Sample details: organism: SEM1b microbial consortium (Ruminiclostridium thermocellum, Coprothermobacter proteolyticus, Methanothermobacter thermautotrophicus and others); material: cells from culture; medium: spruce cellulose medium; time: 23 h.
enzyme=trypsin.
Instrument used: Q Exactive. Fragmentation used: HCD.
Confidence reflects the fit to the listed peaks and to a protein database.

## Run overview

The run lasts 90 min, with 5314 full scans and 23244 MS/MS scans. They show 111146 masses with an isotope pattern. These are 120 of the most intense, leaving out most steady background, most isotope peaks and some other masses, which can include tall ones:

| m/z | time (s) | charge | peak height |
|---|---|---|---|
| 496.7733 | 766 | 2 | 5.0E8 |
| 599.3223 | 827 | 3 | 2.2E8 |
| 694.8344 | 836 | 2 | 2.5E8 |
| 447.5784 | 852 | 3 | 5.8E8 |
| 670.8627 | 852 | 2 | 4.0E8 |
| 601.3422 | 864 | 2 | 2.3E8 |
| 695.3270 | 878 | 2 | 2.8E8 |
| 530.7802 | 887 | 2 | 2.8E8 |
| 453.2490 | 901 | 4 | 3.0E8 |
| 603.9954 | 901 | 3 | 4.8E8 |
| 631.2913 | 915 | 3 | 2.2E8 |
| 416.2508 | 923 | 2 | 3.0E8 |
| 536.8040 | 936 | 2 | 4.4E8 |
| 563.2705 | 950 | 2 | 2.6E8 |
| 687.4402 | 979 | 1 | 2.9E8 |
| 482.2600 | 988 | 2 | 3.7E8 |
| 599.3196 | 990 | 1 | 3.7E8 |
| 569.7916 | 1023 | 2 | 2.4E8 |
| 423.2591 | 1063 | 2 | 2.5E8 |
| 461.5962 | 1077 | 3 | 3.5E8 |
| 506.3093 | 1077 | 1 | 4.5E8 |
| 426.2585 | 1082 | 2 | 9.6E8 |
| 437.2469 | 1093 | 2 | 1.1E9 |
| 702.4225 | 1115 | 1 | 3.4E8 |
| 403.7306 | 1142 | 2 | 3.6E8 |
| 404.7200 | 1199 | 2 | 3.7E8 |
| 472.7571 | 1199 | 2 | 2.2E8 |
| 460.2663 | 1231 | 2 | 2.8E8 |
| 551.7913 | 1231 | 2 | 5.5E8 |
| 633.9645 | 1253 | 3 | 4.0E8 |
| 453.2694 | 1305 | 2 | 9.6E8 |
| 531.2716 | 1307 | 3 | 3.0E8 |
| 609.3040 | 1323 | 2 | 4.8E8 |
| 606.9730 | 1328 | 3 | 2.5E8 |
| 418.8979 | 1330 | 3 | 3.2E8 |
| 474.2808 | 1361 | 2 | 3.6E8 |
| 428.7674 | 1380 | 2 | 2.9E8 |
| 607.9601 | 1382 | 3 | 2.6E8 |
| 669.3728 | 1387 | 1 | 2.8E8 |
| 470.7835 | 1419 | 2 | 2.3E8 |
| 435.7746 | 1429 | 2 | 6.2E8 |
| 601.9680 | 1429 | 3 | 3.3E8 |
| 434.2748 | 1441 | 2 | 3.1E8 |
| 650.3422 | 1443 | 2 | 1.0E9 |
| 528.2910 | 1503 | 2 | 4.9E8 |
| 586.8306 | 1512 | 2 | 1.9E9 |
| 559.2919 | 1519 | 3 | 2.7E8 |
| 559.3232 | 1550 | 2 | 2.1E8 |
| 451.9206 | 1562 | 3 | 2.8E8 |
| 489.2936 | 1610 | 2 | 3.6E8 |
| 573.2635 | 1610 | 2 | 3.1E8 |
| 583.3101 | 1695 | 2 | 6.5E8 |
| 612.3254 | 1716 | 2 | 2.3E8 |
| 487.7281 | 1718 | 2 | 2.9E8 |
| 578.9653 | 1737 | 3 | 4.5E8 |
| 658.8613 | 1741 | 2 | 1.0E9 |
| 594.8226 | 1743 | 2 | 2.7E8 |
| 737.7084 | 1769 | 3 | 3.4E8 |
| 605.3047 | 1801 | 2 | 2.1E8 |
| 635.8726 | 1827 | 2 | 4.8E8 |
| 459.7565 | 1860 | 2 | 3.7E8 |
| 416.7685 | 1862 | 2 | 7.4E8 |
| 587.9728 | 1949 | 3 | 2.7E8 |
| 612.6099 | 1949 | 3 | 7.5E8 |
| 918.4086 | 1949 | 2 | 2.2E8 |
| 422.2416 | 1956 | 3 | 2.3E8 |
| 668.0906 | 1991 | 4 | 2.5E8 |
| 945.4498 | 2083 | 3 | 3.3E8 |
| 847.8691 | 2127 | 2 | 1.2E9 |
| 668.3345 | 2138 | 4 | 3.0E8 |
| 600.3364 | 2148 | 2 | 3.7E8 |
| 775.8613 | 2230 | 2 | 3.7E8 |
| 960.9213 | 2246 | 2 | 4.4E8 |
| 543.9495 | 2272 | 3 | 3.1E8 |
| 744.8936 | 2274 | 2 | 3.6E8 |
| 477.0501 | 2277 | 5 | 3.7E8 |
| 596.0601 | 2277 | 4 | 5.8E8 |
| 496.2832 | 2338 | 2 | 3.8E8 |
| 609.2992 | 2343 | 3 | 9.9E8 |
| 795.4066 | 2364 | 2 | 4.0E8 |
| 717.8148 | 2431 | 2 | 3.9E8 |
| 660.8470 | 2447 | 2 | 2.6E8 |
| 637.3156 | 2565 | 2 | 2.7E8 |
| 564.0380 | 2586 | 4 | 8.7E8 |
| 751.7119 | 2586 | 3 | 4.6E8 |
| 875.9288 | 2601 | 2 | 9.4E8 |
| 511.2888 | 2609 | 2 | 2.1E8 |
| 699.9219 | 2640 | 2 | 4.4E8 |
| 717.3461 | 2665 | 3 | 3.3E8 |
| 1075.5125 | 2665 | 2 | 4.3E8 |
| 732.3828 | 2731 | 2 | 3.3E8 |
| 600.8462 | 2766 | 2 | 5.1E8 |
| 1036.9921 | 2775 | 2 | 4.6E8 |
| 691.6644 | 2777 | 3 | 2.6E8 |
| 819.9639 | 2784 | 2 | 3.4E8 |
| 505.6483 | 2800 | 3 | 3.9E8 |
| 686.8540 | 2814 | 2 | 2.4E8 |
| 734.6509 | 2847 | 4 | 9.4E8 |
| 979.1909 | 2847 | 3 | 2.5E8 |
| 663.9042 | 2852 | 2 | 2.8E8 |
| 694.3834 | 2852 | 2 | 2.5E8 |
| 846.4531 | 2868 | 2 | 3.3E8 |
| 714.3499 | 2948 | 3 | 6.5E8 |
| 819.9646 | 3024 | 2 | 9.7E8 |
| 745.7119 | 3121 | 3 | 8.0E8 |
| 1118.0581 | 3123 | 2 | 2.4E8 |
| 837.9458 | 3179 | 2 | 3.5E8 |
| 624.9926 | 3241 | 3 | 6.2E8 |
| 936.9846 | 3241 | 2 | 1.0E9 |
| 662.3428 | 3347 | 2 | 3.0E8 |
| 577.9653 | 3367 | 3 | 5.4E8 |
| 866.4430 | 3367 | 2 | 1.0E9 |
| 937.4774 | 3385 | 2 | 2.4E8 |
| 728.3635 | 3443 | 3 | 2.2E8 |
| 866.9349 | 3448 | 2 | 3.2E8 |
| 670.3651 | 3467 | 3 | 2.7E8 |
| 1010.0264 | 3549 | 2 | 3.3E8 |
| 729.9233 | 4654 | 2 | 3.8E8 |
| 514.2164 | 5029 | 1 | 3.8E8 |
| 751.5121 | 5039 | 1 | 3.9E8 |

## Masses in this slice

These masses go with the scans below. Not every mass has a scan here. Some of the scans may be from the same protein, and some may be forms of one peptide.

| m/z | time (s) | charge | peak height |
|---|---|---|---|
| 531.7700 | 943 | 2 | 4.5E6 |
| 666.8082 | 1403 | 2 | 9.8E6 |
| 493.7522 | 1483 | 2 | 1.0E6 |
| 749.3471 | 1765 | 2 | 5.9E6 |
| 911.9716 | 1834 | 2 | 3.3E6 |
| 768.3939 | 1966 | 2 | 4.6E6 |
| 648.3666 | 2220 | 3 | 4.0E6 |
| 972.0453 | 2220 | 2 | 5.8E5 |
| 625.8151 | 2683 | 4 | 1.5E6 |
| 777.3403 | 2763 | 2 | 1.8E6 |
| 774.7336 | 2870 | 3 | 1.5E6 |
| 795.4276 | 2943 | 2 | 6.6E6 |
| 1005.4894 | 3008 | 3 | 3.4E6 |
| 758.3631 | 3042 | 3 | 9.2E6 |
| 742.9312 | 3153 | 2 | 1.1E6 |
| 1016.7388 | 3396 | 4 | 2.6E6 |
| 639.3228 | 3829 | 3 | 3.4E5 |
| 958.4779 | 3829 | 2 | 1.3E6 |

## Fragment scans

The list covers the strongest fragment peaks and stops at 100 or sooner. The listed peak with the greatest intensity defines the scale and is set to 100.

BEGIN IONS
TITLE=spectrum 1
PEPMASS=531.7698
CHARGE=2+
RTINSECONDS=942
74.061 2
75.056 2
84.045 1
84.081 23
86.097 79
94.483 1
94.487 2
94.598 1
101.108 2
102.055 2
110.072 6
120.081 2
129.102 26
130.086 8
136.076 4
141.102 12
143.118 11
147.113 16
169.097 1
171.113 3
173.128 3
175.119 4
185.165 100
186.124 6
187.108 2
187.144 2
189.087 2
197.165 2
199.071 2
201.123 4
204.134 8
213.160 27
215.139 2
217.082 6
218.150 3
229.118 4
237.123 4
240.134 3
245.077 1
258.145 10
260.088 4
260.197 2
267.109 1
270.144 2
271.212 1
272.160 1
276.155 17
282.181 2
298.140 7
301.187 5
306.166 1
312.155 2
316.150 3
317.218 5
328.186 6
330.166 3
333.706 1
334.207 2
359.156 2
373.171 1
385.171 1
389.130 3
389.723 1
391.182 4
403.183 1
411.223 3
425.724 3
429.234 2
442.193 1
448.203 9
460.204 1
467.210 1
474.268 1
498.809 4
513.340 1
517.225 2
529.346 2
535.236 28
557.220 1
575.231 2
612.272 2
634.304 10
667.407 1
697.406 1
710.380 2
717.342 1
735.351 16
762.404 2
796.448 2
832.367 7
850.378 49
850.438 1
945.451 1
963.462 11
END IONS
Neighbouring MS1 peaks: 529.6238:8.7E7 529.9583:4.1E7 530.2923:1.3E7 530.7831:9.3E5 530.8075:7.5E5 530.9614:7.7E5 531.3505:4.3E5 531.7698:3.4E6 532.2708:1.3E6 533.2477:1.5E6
Candidates:
#1 VLDTVSGDEK	0.99
From: Chaperonin GroEL (groEL, P48212, Acetivibrio thermocellus)
Fragment matches: immonium T (74.06), immonium E-H2O (84.05), immonium K-NH3 (84.08), immonium L/I (86.10), immonium K (101.11), immonium E (102.06), y1-H2O+ (129.10), y1-NH3+ (130.09), y1+ (147.11), int VS-H2O (169.10), int TV-CO (173.13), a2+ (185.17), int VS (187.11), int DT-CO (189.09), int DT-H2O (199.07), int TV (201.12), b2+ (213.16), int DT (217.08), int LD (229.12), int DE (245.08), y2-H2O+ (258.15), int SGD (260.09), y2+ (276.16), int DTV-H2O (298.14), int LDT-H2O (312.16), int DTV (316.15), b3+ (328.19), int LDT (330.17), int VSGD (359.16), y3-H2O+ (373.17), int SGDE (389.13), y3+ (391.18), int DTVS (403.18), b4-H2O+ (411.22), b4+ (429.23), y4+ (448.20), y5-H2O+ (517.23), y5+ (535.24), y6+ (634.30), y7-H2O+ (717.34), y7+ (735.35), y8-H2O+ (832.37), y8+ (850.38), y9-H2O+ (945.45), y9+ (963.46)

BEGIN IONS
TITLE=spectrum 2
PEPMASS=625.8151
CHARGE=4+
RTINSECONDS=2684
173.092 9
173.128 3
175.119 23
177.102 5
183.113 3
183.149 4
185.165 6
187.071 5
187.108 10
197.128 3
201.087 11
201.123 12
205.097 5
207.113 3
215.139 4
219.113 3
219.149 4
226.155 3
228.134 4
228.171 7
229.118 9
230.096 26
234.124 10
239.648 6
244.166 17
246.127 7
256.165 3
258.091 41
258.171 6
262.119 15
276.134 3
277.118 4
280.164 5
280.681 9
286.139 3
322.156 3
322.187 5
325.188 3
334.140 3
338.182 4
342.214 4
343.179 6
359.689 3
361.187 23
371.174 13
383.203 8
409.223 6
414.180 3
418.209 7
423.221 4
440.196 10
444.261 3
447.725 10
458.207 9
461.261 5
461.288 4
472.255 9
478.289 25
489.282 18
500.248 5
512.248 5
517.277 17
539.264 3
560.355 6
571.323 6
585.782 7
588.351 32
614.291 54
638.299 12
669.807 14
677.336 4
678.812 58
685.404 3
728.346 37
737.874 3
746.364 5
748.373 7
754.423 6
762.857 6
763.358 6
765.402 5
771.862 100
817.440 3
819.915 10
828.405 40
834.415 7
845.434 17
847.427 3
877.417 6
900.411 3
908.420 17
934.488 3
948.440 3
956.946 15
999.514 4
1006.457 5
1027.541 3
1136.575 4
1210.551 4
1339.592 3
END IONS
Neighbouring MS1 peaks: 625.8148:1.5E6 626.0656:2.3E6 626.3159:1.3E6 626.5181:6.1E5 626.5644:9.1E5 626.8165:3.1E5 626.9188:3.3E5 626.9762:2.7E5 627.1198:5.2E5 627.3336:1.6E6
Candidates: unidentified

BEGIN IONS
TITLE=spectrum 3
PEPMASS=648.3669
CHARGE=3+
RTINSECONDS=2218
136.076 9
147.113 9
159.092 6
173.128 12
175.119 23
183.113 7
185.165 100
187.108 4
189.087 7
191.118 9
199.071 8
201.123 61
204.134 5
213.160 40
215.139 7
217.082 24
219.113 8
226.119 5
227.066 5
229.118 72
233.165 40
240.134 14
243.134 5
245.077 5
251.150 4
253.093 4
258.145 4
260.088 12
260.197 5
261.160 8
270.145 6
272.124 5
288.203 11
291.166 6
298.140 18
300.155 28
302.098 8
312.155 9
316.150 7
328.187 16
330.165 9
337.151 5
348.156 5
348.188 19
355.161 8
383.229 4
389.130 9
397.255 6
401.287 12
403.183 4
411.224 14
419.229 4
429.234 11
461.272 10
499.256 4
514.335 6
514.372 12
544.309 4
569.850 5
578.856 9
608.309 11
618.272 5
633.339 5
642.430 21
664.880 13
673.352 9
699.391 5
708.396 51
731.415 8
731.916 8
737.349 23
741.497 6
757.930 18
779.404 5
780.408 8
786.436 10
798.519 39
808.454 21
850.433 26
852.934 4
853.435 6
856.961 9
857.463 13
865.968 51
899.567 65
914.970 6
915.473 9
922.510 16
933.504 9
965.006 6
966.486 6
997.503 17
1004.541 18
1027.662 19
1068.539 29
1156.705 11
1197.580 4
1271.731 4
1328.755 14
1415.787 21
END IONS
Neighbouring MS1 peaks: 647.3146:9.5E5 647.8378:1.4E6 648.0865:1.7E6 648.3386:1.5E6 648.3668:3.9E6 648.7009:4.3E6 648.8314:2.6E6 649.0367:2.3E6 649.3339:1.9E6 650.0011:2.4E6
Compared with scan 1, the neutral mass is about 880.55 Da heavier. Recurring here: that scan's b2+, b3+ and b4+. Shifted by that mass: scan 1's y1+ to 1027.66 (y9+ here), y2+ to 1156.71 (y10+ here), y3+ to 1271.73 (y11+ here), y4+ to 1328.76 (y12+ here), y5+ to 1415.79 (y13+ here).
Candidates:
#1 VLDTVSGDEKTGVQIILR	0.99
From: Chaperonin GroEL (groEL, P48212, Acetivibrio thermocellus)
Fragment matches: int TV-CO (173.13), y1+ (175.12), int TV-H2O (183.11), a2+ (185.17), int VS (187.11), int DT-CO (189.09), int DT-H2O (199.07), int TV (201.12), b2+ (213.16), int DT (217.08), int DE-H2O (227.07), int LD (229.12), int EK-H2O (240.13), int DE (245.08), int EK (258.15), int SGD (260.09), y2+ (288.20), int DTV-H2O (298.14), int GDE (302.10), int LDT-H2O (312.16), int DTV (316.15), b3+ (328.19), int LDT (330.17), int SGDE (389.13), y3+ (401.29), int DTVS (403.18), b4-H2O+ (411.22), b4+ (429.23), y9++ (514.34), y4+ (514.37), y10-H2O++ (569.85), y10++ (578.86), y5+ (642.43), y12++ (664.88), y13-H2O++ (699.39), y13++ (708.40), y6+ (741.50), y14++ (757.93), y7+ (798.52), y15++ (808.45), y16-H2O++ (856.96), y16-H2O++ isotope (857.46), y16++ (865.97), y8+ (899.57), y17++ (922.51), y9+ (1027.66), y10+ (1156.71), y11+ (1271.73), y12+ (1328.76), y13+ (1415.79)

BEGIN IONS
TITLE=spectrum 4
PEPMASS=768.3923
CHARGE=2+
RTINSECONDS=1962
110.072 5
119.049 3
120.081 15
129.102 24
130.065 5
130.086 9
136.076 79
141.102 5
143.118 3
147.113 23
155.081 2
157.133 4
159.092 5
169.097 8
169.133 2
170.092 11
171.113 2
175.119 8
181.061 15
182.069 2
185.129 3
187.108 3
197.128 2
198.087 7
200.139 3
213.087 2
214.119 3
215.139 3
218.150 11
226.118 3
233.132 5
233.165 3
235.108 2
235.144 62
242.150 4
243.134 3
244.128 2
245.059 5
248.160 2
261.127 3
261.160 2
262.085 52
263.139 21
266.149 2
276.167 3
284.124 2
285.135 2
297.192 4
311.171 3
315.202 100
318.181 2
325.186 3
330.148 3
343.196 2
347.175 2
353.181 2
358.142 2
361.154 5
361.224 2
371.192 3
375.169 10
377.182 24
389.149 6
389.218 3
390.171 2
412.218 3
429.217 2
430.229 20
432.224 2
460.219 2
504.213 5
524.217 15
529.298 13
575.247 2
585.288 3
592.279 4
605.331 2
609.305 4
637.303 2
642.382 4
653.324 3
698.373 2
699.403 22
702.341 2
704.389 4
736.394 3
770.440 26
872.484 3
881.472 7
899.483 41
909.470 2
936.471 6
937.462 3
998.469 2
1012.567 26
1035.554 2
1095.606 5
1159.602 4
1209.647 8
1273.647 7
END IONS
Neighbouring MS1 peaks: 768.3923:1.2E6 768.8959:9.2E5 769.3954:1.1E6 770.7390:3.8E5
Candidates:
#1 YVNM(ox)IEAGIVDPAK	0.99
From: Chaperonin GroEL (groEL, P48212, Acetivibrio thermocellus)
Fragment matches: y1-H2O+ (129.10), y1-NH3+ (130.09), immonium Y (136.08), int PA-CO (141.10), int GI-CO (143.12), y1+ (147.11), int PA (169.10), int GI (171.11), y2-H2O+ (200.14), int DP (213.09), int VN (214.12), int IE-CO (215.14), y2+ (218.15), int M(ox)I-CO (233.13), a2+ (235.14), int AGI (242.15), int IE (243.13), int M(ox)I (261.13), int NM(ox) (262.09), b2+ (263.14), int DPA (284.12), y3-H2O+ (297.19), y3+ (315.20), int VNM(ox) (361.15), int IEAG (371.19), int NM(ox)I (375.17), b3+ (377.18), int M(ox)IE (390.17), y4-H2O+ (412.22), y4+ (430.23), b4-CH4SO+ (460.22), int NM(ox)IE (504.21), b4+ (524.22), y5+ (529.30), a5+ (609.31), b5+ (637.30), y6+ (642.38), y7+ (699.40), b6-CH4SO+ (702.34), p-CH4SO++ (736.39), y8+ (770.44), y9-H2O+ (881.47), y9+ (899.48), y10+ (1012.57), y11-CH4SO+ (1095.61), y11+ (1159.60), y12-CH4SO+ (1209.65), y12+ (1273.65)

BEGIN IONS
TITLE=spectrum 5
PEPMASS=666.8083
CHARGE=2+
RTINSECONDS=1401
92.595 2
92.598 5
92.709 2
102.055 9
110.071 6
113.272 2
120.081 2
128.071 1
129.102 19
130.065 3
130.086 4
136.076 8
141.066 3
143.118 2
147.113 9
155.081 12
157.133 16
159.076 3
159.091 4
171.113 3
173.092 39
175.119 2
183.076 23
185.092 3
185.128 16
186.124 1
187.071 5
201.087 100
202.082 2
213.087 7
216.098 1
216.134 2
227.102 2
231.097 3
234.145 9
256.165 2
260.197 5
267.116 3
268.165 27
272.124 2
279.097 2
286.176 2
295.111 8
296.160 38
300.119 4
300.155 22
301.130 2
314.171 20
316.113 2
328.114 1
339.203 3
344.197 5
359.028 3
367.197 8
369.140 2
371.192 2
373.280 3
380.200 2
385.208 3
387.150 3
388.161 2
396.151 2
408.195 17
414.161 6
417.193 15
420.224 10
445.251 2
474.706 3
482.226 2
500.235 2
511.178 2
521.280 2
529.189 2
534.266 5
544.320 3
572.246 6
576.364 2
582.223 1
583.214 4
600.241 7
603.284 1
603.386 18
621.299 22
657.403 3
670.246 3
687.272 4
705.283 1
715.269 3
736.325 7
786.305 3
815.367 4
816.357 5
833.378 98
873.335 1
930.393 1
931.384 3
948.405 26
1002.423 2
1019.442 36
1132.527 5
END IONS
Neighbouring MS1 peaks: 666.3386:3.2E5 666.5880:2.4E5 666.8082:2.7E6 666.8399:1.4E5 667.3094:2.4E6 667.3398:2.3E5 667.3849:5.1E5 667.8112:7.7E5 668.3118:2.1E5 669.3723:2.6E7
Candidates:
#1 EAIADPN(deam)SNWSK	0.99
From: Radical SAM domain protein (Cst_c23380, L7VUN2, Thermoclostridium stercorarium)
Fragment matches: a1+ (102.06), y1-H2O+ (129.10), y1-NH3+ (130.09), y1+ (147.11), int AI-CO (157.13), int AD-CO (159.08), immonium W (159.09), a2+ (173.09), b2-H2O+ (183.08), int DP-CO (185.09), int AI (185.13), int AD (187.07), b2+ (201.09), int SN (202.08), int DP (213.09), y2-H2O+ (216.13), y2+ (234.15), int AIA (256.17), a3+ (286.18), b3-H2O+ (296.16), int PN(deam)S (300.12), int IAD (300.16), int NW (301.13), b3+ (314.17), int DPN(deam) (328.11), b4-H2O+ (367.20), int AIAD (371.19), b4+ (385.21), int SNW (388.16), int PN(deam)SN (414.16), y7++ (417.19), y3+ (420.22), y8++ (474.71), b5-H2O+ (482.23), b5+ (500.24), y4+ (534.27), int PN(deam)SNW (600.24), y5-H2O+ (603.28), y5+ (621.30), int PN(deam)SNWS (687.27), y6+ (736.33), y7-H2O+ (815.37), y7-NH3+ (816.36), y7+ (833.38), y8-H2O+ (930.39), y8-NH3+ (931.38), y8+ (948.41), y9-NH3+ (1002.42), y9+ (1019.44), y10+ (1132.53)

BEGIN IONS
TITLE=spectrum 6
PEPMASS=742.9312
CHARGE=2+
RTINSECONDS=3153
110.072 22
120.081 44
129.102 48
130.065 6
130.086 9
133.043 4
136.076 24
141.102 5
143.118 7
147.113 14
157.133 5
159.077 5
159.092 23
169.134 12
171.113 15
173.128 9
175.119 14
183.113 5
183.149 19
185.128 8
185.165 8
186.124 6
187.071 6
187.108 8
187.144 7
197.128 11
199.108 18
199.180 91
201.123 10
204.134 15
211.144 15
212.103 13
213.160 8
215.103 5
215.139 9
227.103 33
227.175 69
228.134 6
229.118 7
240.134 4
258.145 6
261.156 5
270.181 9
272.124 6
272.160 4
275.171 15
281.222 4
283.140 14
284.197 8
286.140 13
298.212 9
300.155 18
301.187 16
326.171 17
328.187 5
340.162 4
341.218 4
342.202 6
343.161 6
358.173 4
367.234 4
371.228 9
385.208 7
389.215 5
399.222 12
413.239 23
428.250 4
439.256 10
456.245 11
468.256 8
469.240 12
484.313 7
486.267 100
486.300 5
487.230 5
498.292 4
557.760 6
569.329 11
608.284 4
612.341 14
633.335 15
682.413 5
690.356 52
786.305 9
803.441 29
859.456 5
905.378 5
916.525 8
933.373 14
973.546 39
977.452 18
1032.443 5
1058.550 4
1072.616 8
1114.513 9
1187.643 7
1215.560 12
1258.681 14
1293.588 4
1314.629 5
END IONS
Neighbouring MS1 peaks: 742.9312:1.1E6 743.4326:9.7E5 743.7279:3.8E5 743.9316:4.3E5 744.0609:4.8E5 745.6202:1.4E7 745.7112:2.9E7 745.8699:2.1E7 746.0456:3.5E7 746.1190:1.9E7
Candidates:
#1 LIADVGLIGFPNAGK	0.99
From: GTPase Obg (obg, F4LVZ1, Tepidanaerobacter acetatoxydans)
Fragment matches: immonium F (120.08), y1-H2O+ (129.10), y1-NH3+ (130.09), int GL-CO (143.12), y1+ (147.11), int IA-CO (157.13), int AD-CO (159.08), int GL (171.11), int IA (185.13), y2-H2O+ (186.12), int AD (187.07), y2-NH3+ (187.11), a2+ (199.18), y2+ (204.13), int PN (212.10), int DV (215.10), b2+ (227.18), y3-NH3+ (258.15), int VGL (270.18), int DVG (272.12), y3+ (275.17), int PNA (283.14), int GLI (284.20), int ADV (286.14), b3+ (298.21), int IAD (300.16), int PNAG (340.16), int GLIG (341.22), int ADVG (343.16), int DVGL (385.21), y4+ (389.22), int IADV (399.22), b4+ (413.24), y5-NH3+ (469.24), y5+ (486.27), b6+ (569.33), y6+ (633.34), b7+ (682.41), y7+ (690.36), y8+ (803.44), y9+ (916.53), y10+ (973.55), y11+ (1072.62), y12+ (1187.64), y13+ (1258.68)

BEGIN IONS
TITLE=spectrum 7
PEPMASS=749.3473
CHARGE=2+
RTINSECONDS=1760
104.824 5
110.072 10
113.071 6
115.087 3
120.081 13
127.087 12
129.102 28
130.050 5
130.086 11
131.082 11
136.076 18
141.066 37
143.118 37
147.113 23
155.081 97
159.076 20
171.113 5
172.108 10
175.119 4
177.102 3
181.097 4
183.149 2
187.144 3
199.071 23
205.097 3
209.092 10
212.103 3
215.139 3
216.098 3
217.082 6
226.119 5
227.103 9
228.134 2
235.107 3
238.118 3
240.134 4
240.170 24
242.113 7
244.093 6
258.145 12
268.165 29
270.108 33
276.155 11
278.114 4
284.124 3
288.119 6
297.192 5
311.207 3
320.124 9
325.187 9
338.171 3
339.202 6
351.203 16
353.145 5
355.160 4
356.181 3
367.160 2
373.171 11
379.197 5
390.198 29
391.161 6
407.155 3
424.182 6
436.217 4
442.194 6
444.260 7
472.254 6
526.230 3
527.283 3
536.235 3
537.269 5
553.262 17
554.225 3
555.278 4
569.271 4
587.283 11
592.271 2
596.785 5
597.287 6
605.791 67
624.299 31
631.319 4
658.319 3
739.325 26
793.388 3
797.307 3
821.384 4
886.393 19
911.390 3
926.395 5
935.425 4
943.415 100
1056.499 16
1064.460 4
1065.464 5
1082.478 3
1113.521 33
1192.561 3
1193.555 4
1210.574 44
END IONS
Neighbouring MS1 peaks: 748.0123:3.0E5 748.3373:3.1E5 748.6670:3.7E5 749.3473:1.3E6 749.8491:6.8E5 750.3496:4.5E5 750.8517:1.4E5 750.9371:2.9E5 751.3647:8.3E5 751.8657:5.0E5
Candidates:
#1 ASEPGIGFDAYNEK	0.99
From: Chaperonin GroEL (groEL, P48212, Acetivibrio thermocellus)
Fragment matches: immonium F (120.08), int PG-CO (127.09), y1-H2O+ (129.10), y1-NH3+ (130.09), a2+ (131.08), immonium Y (136.08), b2-H2O+ (141.07), int GI-CO (143.12), y1+ (147.11), int PG (155.08), b2+ (159.08), int GI (171.11), int GF-CO (177.10), int SE-H2O (199.07), int GF (205.10), int EP-H2O (209.09), int NE-CO (216.10), int SE (217.08), int EP (227.10), int GIG (228.13), int AY (235.11), int NE (244.09), y2-H2O+ (258.15), int PGI (268.17), b3-H2O+ (270.11), y2+ (276.16), int YN (278.11), int EPG (284.12), b3+ (288.12), int GFD (320.12), int PGIG (325.19), b4-H2O+ (367.16), y3-NH3+ (373.17), y3+ (390.20), int GFDA (391.16), int YNE (407.16), b5-H2O+ (424.18), b5+ (442.19), int PGIGF (472.25), a6+ (527.28), y4-NH3+ (536.24), b6-H2O+ (537.27), y4+ (553.26), b6+ (555.28), int PGIGFD (587.28), y11-H2O++ (596.79), y11-H2O++ isotope (597.29), y11++ (605.79), y5+ (624.30), y6+ (739.33), y7+ (886.39), y8-NH3+ (926.40), y8+ (943.42), y9+ (1056.50), y10+ (1113.52), y11-H2O+ (1192.56), y11-NH3+ (1193.56), y11+ (1210.57)

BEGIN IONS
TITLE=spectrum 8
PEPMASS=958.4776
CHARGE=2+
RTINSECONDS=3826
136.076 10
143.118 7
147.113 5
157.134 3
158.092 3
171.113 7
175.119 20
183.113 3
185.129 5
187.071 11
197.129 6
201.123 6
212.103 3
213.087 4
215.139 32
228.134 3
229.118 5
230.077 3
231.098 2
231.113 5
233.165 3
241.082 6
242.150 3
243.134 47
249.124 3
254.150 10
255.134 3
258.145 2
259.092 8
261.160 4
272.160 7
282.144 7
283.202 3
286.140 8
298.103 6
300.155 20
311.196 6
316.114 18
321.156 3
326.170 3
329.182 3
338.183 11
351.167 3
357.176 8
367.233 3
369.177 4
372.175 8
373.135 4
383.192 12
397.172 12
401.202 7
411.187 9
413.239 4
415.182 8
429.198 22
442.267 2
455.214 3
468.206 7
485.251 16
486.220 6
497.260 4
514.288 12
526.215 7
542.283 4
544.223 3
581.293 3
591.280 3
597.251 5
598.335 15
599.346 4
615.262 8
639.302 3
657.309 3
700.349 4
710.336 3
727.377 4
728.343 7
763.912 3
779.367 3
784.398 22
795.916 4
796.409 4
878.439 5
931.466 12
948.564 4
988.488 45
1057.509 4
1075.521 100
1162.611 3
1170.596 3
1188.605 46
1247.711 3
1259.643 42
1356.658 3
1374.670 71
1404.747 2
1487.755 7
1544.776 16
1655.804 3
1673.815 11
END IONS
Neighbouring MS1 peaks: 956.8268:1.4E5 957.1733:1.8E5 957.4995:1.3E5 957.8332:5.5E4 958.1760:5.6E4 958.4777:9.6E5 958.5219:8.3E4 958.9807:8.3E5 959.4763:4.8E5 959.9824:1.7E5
Candidates:
#1 IEEGIDALSGFGEIFYR	0.99
From: Propionyl-CoA carboxylase beta chain (pccB, L7VJ44, Thermoclostridium stercorarium)
Fragment matches: immonium Y (136.08), int GI-CO (143.12), int AL-CO (157.13), y1-NH3+ (158.09), int GI (171.11), y1+ (175.12), int LS-H2O (183.11), int AL (185.13), int EG (187.07), int LS (201.12), a2+ (215.14), int ID (229.12), int EE-CO (231.10), int IF-CO (233.17), int EE-H2O (241.08), b2+ (243.13), int ALS-H2O (254.15), int LSG (258.15), int EE (259.09), int IF (261.16), int ALS (272.16), int EGI-H2O (282.14), int GID (286.14), int EEG-H2O (298.10), int EGI (300.16), int EEG (316.11), y2-NH3+ (321.16), int ALSG (329.18), y2+ (338.18), int GIDA (357.18), b3+ (372.18), a4+ (401.20), b4-H2O+ (411.19), int IDAL (413.24), int EGID (415.18), b4+ (429.20), y3+ (485.25), a5+ (514.29), b5+ (542.28), y4+ (598.34), b6-H2O+ (639.30), b6+ (657.31), a7+ (700.35), b7-H2O+ (710.34), y5+ (727.38), b7+ (728.34), y6+ (784.40), y7+ (931.47), y8+ (988.49), y9-H2O+ (1057.51), y9+ (1075.52), y10-H2O+ (1170.60), y10+ (1188.61), y11+ (1259.64), y12-H2O+ (1356.66), y12+ (1374.67), y13+ (1487.76), y14+ (1544.78), y15-H2O+ (1655.80), y15+ (1673.82)

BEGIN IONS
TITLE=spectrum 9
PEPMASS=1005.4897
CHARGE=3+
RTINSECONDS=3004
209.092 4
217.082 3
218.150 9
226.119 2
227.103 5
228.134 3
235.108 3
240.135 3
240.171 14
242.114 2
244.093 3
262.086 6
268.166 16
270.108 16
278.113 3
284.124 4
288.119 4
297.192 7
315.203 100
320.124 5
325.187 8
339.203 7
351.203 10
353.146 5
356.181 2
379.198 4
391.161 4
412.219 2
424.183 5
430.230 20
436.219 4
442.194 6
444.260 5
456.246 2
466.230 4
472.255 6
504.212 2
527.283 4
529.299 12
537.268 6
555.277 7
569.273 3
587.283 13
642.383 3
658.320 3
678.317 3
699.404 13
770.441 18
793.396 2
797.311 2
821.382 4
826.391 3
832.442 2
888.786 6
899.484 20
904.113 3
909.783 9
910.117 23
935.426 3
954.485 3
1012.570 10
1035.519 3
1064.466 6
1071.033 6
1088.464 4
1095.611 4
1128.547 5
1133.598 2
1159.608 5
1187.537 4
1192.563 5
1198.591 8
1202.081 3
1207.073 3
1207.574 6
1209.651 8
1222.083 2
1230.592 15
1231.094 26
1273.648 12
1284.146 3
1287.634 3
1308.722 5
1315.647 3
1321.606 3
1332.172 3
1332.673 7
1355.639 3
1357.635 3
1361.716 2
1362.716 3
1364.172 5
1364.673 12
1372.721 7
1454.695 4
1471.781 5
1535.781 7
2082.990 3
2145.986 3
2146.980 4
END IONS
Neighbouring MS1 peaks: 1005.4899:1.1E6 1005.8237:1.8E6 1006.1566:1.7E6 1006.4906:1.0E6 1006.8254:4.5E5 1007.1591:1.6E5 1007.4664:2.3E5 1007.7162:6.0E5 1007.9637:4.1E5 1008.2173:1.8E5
Against scan 4, the neutral mass is about 1478.68 Da heavier. Recurring here: that scan's y5+, y6+, y7+, y8+, y9+, y10+, y11+ and y12+.
Candidates:
#1 ASEPGIGFDAYNEKYVNM(ox)IEAGIVDPAK	0.99
From: Chaperonin GroEL (groEL, P48212, Acetivibrio thermocellus)
Fragment matches: int EP-H2O (209.09), int SE (217.08), y2+ (218.15), int EP (227.10), int GIG (228.13), int AY (235.11), int NE (244.09), int NM(ox) (262.09), int PGI (268.17), b3-H2O+ (270.11), int YN (278.11), int EPG (284.12), b3+ (288.12), y3-H2O+ (297.19), y3+ (315.20), int GFD (320.12), int PGIG (325.19), int GFDA (391.16), y4-H2O+ (412.22), b5-H2O+ (424.18), y4+ (430.23), b5+ (442.19), int PGIGF (472.26), int NM(ox)IE (504.21), a6+ (527.28), y5+ (529.30), b6-H2O+ (537.27), b6+ (555.28), int PGIGFD (587.28), y6+ (642.38), y7+ (699.40), y8+ (770.44), y15++ (832.44), y9+ (899.48), y25+++ (909.78), y25+++ isotope (910.12), y10+ (1012.57), y18++ (1035.52), y19++ (1071.03), y11-CH4SO+ (1095.61), y20++ (1128.55), y11+ (1159.61), y22-CH4SO++ (1198.59), y21++ (1202.08), y12-CH4SO+ (1209.65), y22-NH3++ (1222.08), y22++ (1230.59), y22++ isotope (1231.09), y12+ (1273.65), y13-CH4SO+ (1308.72), y24++ (1315.65), y25-CH4SO++ (1332.17), y25-CH4SO++ isotope (1332.67), y25++ (1364.17), y25++ isotope (1364.67), y13+ (1372.72), y14-CH4SO+ (1471.78), y14+ (1535.78)

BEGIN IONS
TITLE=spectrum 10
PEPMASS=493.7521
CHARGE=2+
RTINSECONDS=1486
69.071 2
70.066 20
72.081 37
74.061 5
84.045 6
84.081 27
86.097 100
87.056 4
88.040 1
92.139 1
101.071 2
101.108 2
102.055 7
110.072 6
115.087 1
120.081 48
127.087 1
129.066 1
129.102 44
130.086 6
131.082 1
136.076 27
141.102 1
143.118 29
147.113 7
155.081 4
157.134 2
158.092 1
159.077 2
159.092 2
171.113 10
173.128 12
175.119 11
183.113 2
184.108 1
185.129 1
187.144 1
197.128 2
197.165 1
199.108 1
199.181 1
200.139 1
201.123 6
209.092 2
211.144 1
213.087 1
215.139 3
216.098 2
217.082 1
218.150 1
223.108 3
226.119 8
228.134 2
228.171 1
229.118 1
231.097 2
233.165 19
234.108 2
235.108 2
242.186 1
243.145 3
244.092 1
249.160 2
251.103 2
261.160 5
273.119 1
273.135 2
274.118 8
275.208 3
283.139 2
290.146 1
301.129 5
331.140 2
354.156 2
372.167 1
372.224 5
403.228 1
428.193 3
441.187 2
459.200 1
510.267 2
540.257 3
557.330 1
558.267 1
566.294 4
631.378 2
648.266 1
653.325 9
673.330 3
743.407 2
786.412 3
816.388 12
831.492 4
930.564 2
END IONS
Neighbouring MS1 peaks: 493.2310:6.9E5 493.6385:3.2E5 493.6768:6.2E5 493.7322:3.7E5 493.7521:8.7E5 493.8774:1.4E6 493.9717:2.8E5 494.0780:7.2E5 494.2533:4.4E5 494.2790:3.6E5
Candidates:
#1 AVYSYLDR	0.99
From: Radical SAM domain protein (Cst_c23380, L7VUN2, Thermoclostridium stercorarium)
Fragment matches: immonium V (72.08), immonium L/I (86.10), immonium D (88.04), immonium Y (136.08), a2+ (143.12), y1-NH3+ (158.09), b2+ (171.11), y1+ (175.12), int LD-CO (201.12), int YS-CO (223.11), int LD (229.12), int YS (251.10), y2-NH3+ (273.12), y2+ (290.15), y3+ (403.23), y4+ (566.29), y5+ (653.33), y6+ (816.39)

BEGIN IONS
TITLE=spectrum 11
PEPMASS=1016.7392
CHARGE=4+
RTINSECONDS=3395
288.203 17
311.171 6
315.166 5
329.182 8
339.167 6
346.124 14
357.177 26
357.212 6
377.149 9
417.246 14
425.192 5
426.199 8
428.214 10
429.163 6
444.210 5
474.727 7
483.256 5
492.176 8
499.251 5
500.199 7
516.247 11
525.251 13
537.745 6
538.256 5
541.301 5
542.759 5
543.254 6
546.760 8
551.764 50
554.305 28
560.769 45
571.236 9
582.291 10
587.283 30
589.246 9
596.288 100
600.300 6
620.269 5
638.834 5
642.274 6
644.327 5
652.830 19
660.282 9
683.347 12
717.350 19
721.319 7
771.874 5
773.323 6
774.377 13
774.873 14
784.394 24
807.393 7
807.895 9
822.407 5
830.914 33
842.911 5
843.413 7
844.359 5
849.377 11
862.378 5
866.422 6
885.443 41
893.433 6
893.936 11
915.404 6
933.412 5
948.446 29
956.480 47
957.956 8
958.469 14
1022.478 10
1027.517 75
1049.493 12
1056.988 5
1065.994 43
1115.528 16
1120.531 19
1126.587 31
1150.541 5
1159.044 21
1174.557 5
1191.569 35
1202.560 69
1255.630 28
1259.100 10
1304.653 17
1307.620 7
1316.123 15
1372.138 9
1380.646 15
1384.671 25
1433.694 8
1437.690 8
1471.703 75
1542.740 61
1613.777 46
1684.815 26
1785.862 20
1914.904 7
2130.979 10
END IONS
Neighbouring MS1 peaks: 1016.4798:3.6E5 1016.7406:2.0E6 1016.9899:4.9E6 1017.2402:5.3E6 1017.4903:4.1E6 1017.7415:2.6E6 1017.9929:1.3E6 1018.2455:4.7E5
Candidates: unknown

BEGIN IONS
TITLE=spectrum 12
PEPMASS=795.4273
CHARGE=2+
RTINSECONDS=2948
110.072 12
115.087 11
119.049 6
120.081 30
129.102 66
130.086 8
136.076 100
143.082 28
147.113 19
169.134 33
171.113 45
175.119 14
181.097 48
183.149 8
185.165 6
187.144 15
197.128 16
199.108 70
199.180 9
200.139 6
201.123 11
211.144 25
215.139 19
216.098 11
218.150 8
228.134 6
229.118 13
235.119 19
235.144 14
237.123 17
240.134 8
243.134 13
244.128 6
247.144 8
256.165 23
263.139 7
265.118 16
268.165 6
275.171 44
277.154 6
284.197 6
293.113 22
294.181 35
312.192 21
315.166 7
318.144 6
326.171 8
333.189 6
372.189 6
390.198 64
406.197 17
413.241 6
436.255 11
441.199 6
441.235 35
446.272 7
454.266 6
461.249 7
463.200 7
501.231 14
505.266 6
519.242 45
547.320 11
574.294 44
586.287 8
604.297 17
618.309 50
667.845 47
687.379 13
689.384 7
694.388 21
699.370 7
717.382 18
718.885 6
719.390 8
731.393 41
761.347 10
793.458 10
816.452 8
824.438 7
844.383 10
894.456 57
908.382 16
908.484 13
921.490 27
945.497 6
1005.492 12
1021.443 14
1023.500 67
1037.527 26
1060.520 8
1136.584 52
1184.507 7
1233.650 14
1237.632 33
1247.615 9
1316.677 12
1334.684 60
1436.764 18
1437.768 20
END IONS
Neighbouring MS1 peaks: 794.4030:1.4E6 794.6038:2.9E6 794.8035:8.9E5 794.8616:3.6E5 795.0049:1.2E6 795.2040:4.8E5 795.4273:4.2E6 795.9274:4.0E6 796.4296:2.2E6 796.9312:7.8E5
Candidates: unknown
Seems to contain ions of: VYKADEDAEYVATYEIDLSQVKPTVAFPHLPSNTR, charge 5, m/z 794.20; its peaks: y1+ (175.12), b2+ (263.14), y5+ (574.29), y6+ (687.38), y7+ (824.44), y8+ (921.49), b9+ (1021.44), b10+ (1184.51), y13+ (1436.76)

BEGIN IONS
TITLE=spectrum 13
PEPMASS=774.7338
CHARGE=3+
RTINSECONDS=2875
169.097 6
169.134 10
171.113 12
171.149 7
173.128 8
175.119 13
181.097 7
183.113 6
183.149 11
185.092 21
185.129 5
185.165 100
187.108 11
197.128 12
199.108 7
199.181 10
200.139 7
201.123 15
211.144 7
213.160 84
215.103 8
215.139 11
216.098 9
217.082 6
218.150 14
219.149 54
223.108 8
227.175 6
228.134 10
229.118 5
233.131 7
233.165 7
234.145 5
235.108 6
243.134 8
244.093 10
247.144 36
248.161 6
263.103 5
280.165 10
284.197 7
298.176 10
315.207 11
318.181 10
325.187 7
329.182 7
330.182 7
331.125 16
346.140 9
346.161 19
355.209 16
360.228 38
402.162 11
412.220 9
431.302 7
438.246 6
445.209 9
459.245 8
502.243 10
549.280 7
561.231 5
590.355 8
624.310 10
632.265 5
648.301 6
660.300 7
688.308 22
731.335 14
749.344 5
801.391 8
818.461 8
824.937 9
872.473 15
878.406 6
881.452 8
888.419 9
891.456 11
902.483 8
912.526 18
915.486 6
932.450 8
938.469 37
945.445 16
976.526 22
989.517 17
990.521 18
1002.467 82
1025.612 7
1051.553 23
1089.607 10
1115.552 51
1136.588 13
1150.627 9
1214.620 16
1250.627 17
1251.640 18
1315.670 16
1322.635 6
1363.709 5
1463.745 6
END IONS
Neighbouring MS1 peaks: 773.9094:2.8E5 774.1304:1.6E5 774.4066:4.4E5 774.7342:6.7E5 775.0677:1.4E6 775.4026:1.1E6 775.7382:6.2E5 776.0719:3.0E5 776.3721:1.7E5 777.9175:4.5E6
Candidates:
#1 LVFVSAQDFTVIGGSLGEM(ox)HAK	0.99
From: Propionyl-CoA carboxylase beta chain (pccB, L7VJ44, Thermoclostridium stercorarium)
Fragment matches: a2+ (185.17), y2-H2O+ (200.14), y2-NH3+ (201.12), b2+ (213.16), y2+ (218.15), int IGG (228.13), y3+ (355.21), b3+ (360.23), int SAQD (402.16), y4-CH4SO+ (438.25), y4+ (502.24), y11-H2O++ (549.28), y6-CH4SO+ (624.31), y6+ (688.31), y7+ (801.39), y9-CH4SO+ (881.45), y8+ (888.42), y18++ (932.45), y10-CH4SO+ (938.47), y9+ (945.45), b9-H2O+ (989.52), b9-H2O+ isotope (990.52), y10+ (1002.47), y11-CH4SO+ (1051.55), y11+ (1115.55), y12-CH4SO+ (1150.63), y12+ (1214.62), y13+ (1315.67)

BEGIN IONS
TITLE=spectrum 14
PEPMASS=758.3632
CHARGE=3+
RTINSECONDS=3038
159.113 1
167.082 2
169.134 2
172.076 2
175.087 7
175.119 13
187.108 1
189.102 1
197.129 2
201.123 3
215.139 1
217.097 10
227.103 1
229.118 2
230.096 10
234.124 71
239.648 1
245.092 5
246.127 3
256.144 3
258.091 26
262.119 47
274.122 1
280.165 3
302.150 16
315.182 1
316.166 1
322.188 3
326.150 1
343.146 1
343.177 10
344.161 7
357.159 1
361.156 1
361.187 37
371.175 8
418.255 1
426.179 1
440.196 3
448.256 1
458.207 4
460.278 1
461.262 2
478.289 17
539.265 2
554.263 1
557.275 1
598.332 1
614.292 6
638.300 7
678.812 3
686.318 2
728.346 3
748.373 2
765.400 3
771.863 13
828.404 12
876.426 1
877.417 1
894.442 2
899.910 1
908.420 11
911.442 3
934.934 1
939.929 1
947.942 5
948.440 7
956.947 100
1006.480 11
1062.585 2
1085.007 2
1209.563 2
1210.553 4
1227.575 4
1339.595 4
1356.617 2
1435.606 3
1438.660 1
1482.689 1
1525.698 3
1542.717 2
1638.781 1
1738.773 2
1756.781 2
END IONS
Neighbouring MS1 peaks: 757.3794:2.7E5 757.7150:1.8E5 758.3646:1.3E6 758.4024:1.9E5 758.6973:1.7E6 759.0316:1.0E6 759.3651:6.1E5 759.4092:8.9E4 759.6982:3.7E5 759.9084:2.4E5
Candidates: unidentified

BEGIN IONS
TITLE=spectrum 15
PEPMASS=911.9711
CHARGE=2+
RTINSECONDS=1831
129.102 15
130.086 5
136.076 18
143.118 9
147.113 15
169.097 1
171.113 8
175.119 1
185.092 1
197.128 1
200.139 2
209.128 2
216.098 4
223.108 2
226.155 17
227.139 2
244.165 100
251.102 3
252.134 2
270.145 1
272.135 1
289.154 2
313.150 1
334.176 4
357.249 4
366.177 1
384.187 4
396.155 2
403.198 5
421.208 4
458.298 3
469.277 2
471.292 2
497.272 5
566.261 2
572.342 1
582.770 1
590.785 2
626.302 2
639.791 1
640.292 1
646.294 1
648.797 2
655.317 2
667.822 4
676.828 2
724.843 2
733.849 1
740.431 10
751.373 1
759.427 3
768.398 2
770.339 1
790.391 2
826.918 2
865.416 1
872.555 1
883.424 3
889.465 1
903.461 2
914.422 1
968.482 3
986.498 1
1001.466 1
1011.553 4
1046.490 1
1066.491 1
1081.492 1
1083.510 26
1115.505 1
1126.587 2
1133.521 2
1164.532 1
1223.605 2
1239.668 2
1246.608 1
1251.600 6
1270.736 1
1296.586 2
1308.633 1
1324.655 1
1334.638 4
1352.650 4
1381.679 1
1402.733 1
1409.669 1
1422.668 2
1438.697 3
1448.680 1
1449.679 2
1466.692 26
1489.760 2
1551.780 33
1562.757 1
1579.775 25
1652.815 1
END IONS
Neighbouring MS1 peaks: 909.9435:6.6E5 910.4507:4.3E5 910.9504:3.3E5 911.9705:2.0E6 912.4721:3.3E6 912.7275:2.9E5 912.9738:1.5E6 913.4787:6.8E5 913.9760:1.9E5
Compared with scan 10, this peptide measures about 836.44 Da heavier. Shared peaks include scan 10's b2+. Moved by the same mass: that scan's y1+ to 1011.55 (y9+ here), y2+ to 1126.59 (y10+ here), y3+ to 1239.67 (y11+ here), y4+ to 1402.73 (y12+ here), y5+ to 1489.76 (y13+ here).
Candidates:
#1 AVYSYLDRDPTANIPK	0.60
#2 AVYSYLDRDPATNIPK	0.35
The peaks leave doubt about the order of one residue pair.
From: Radical SAM domain protein (Cst_c23380, L7VUN2, Thermoclostridium stercorarium), if the peptide is right
Fragment matches, taking the likeliest candidate: y1-H2O+ (129.10), y1-NH3+ (130.09), immonium Y (136.08), a2+ (143.12), y1+ (147.11), b2+ (171.11), int YS-CO (223.11), y2-H2O+ (226.16), y2-NH3+ (227.14), y2+ (244.17), int YS (251.10), int PTA-H2O (252.13), int PTA (270.15), int DR (272.14), b3+ (334.18), y3+ (357.25), int PTAN (384.19), b4-H2O+ (403.20), b4+ (421.21), y4+ (471.29), y9-H2O++ (497.27), b5-H2O+ (566.26), b10++ (590.79), b12-H2O++ (667.82), b12++ (676.83), b13-H2O++ (724.84), b13++ (733.85), y7+ (740.43), b14++ (790.39), y14++ (826.92), p-NH3++ (903.46), b8+ (968.48), y9+ (1011.55), b9-NH3+ (1066.49), b9+ (1083.51), y10+ (1126.59), y11+ (1239.67), a12+ (1324.66), b12-H2O+ (1334.64), b12+ (1352.65), y12+ (1402.73), a13+ (1438.70), b13-H2O+ (1448.68), b13-H2O+ isotope (1449.68), b13+ (1466.69), y13+ (1489.76), a14+ (1551.78), b14-NH3+ (1562.76), b14+ (1579.78), y14+ (1652.82)

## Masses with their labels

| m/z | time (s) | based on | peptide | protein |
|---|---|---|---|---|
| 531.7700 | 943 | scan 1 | VLDTVSGDEK | groEL |
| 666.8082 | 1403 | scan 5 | EAIADPN(deam)SNWSK | Radical SAM domain protein (L7VUN2) |
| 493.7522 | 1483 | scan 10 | AVYSYLDR | Radical SAM domain protein (L7VUN2) |
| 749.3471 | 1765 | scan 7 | ASEPGIGFDAYNEK | groEL |
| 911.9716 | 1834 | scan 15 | AVYSYLDRDPTANIPK (uncertain) | Radical SAM domain protein (L7VUN2), if the peptide is right |
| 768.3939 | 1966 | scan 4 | YVNM(ox)IEAGIVDPAK | groEL |
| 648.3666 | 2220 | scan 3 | VLDTVSGDEKTGVQIILR | groEL |
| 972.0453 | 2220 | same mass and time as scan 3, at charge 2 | VLDTVSGDEKTGVQIILR | groEL |
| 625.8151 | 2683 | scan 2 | no label | - |
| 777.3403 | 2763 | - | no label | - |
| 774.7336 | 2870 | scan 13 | LVFVSAQDFTVIGGSLGEM(ox)HAK | pccB |
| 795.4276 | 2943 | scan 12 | no label | - |
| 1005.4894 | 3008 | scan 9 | ASEPGIGFDAYNEKYVNM(ox)IEAGIVDPAK | groEL |
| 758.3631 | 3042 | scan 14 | no label | - |
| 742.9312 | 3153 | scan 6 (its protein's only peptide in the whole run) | LIADVGLIGFPNAGK | obg (rests on one peptide) |
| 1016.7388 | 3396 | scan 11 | no label | - |
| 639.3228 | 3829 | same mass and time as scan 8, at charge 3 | IEEGIDALSGFGEIFYR | pccB |
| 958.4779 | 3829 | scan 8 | IEEGIDALSGFGEIFYR | pccB |

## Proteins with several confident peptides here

- Scans 1, 3, 4, 7 and 9: 5 peptides of Chaperonin GroEL (groEL, P48212, Acetivibrio thermocellus). These scans cover residues 427-444 and 470-497 of its 541 residues.
- Scans 5 and 10: 2 peptides of Radical SAM domain protein (Cst_c23380, L7VUN2, Thermoclostridium stercorarium). These scans cover residues 14-21 and 52-63 of its 460 residues. Scan 15 may belong here too.
- Scans 8 and 13: 2 peptides of Propionyl-CoA carboxylase beta chain (pccB, L7VJ44, Thermoclostridium stercorarium). These scans cover residues 87-108 and 135-151 of its 516 residues.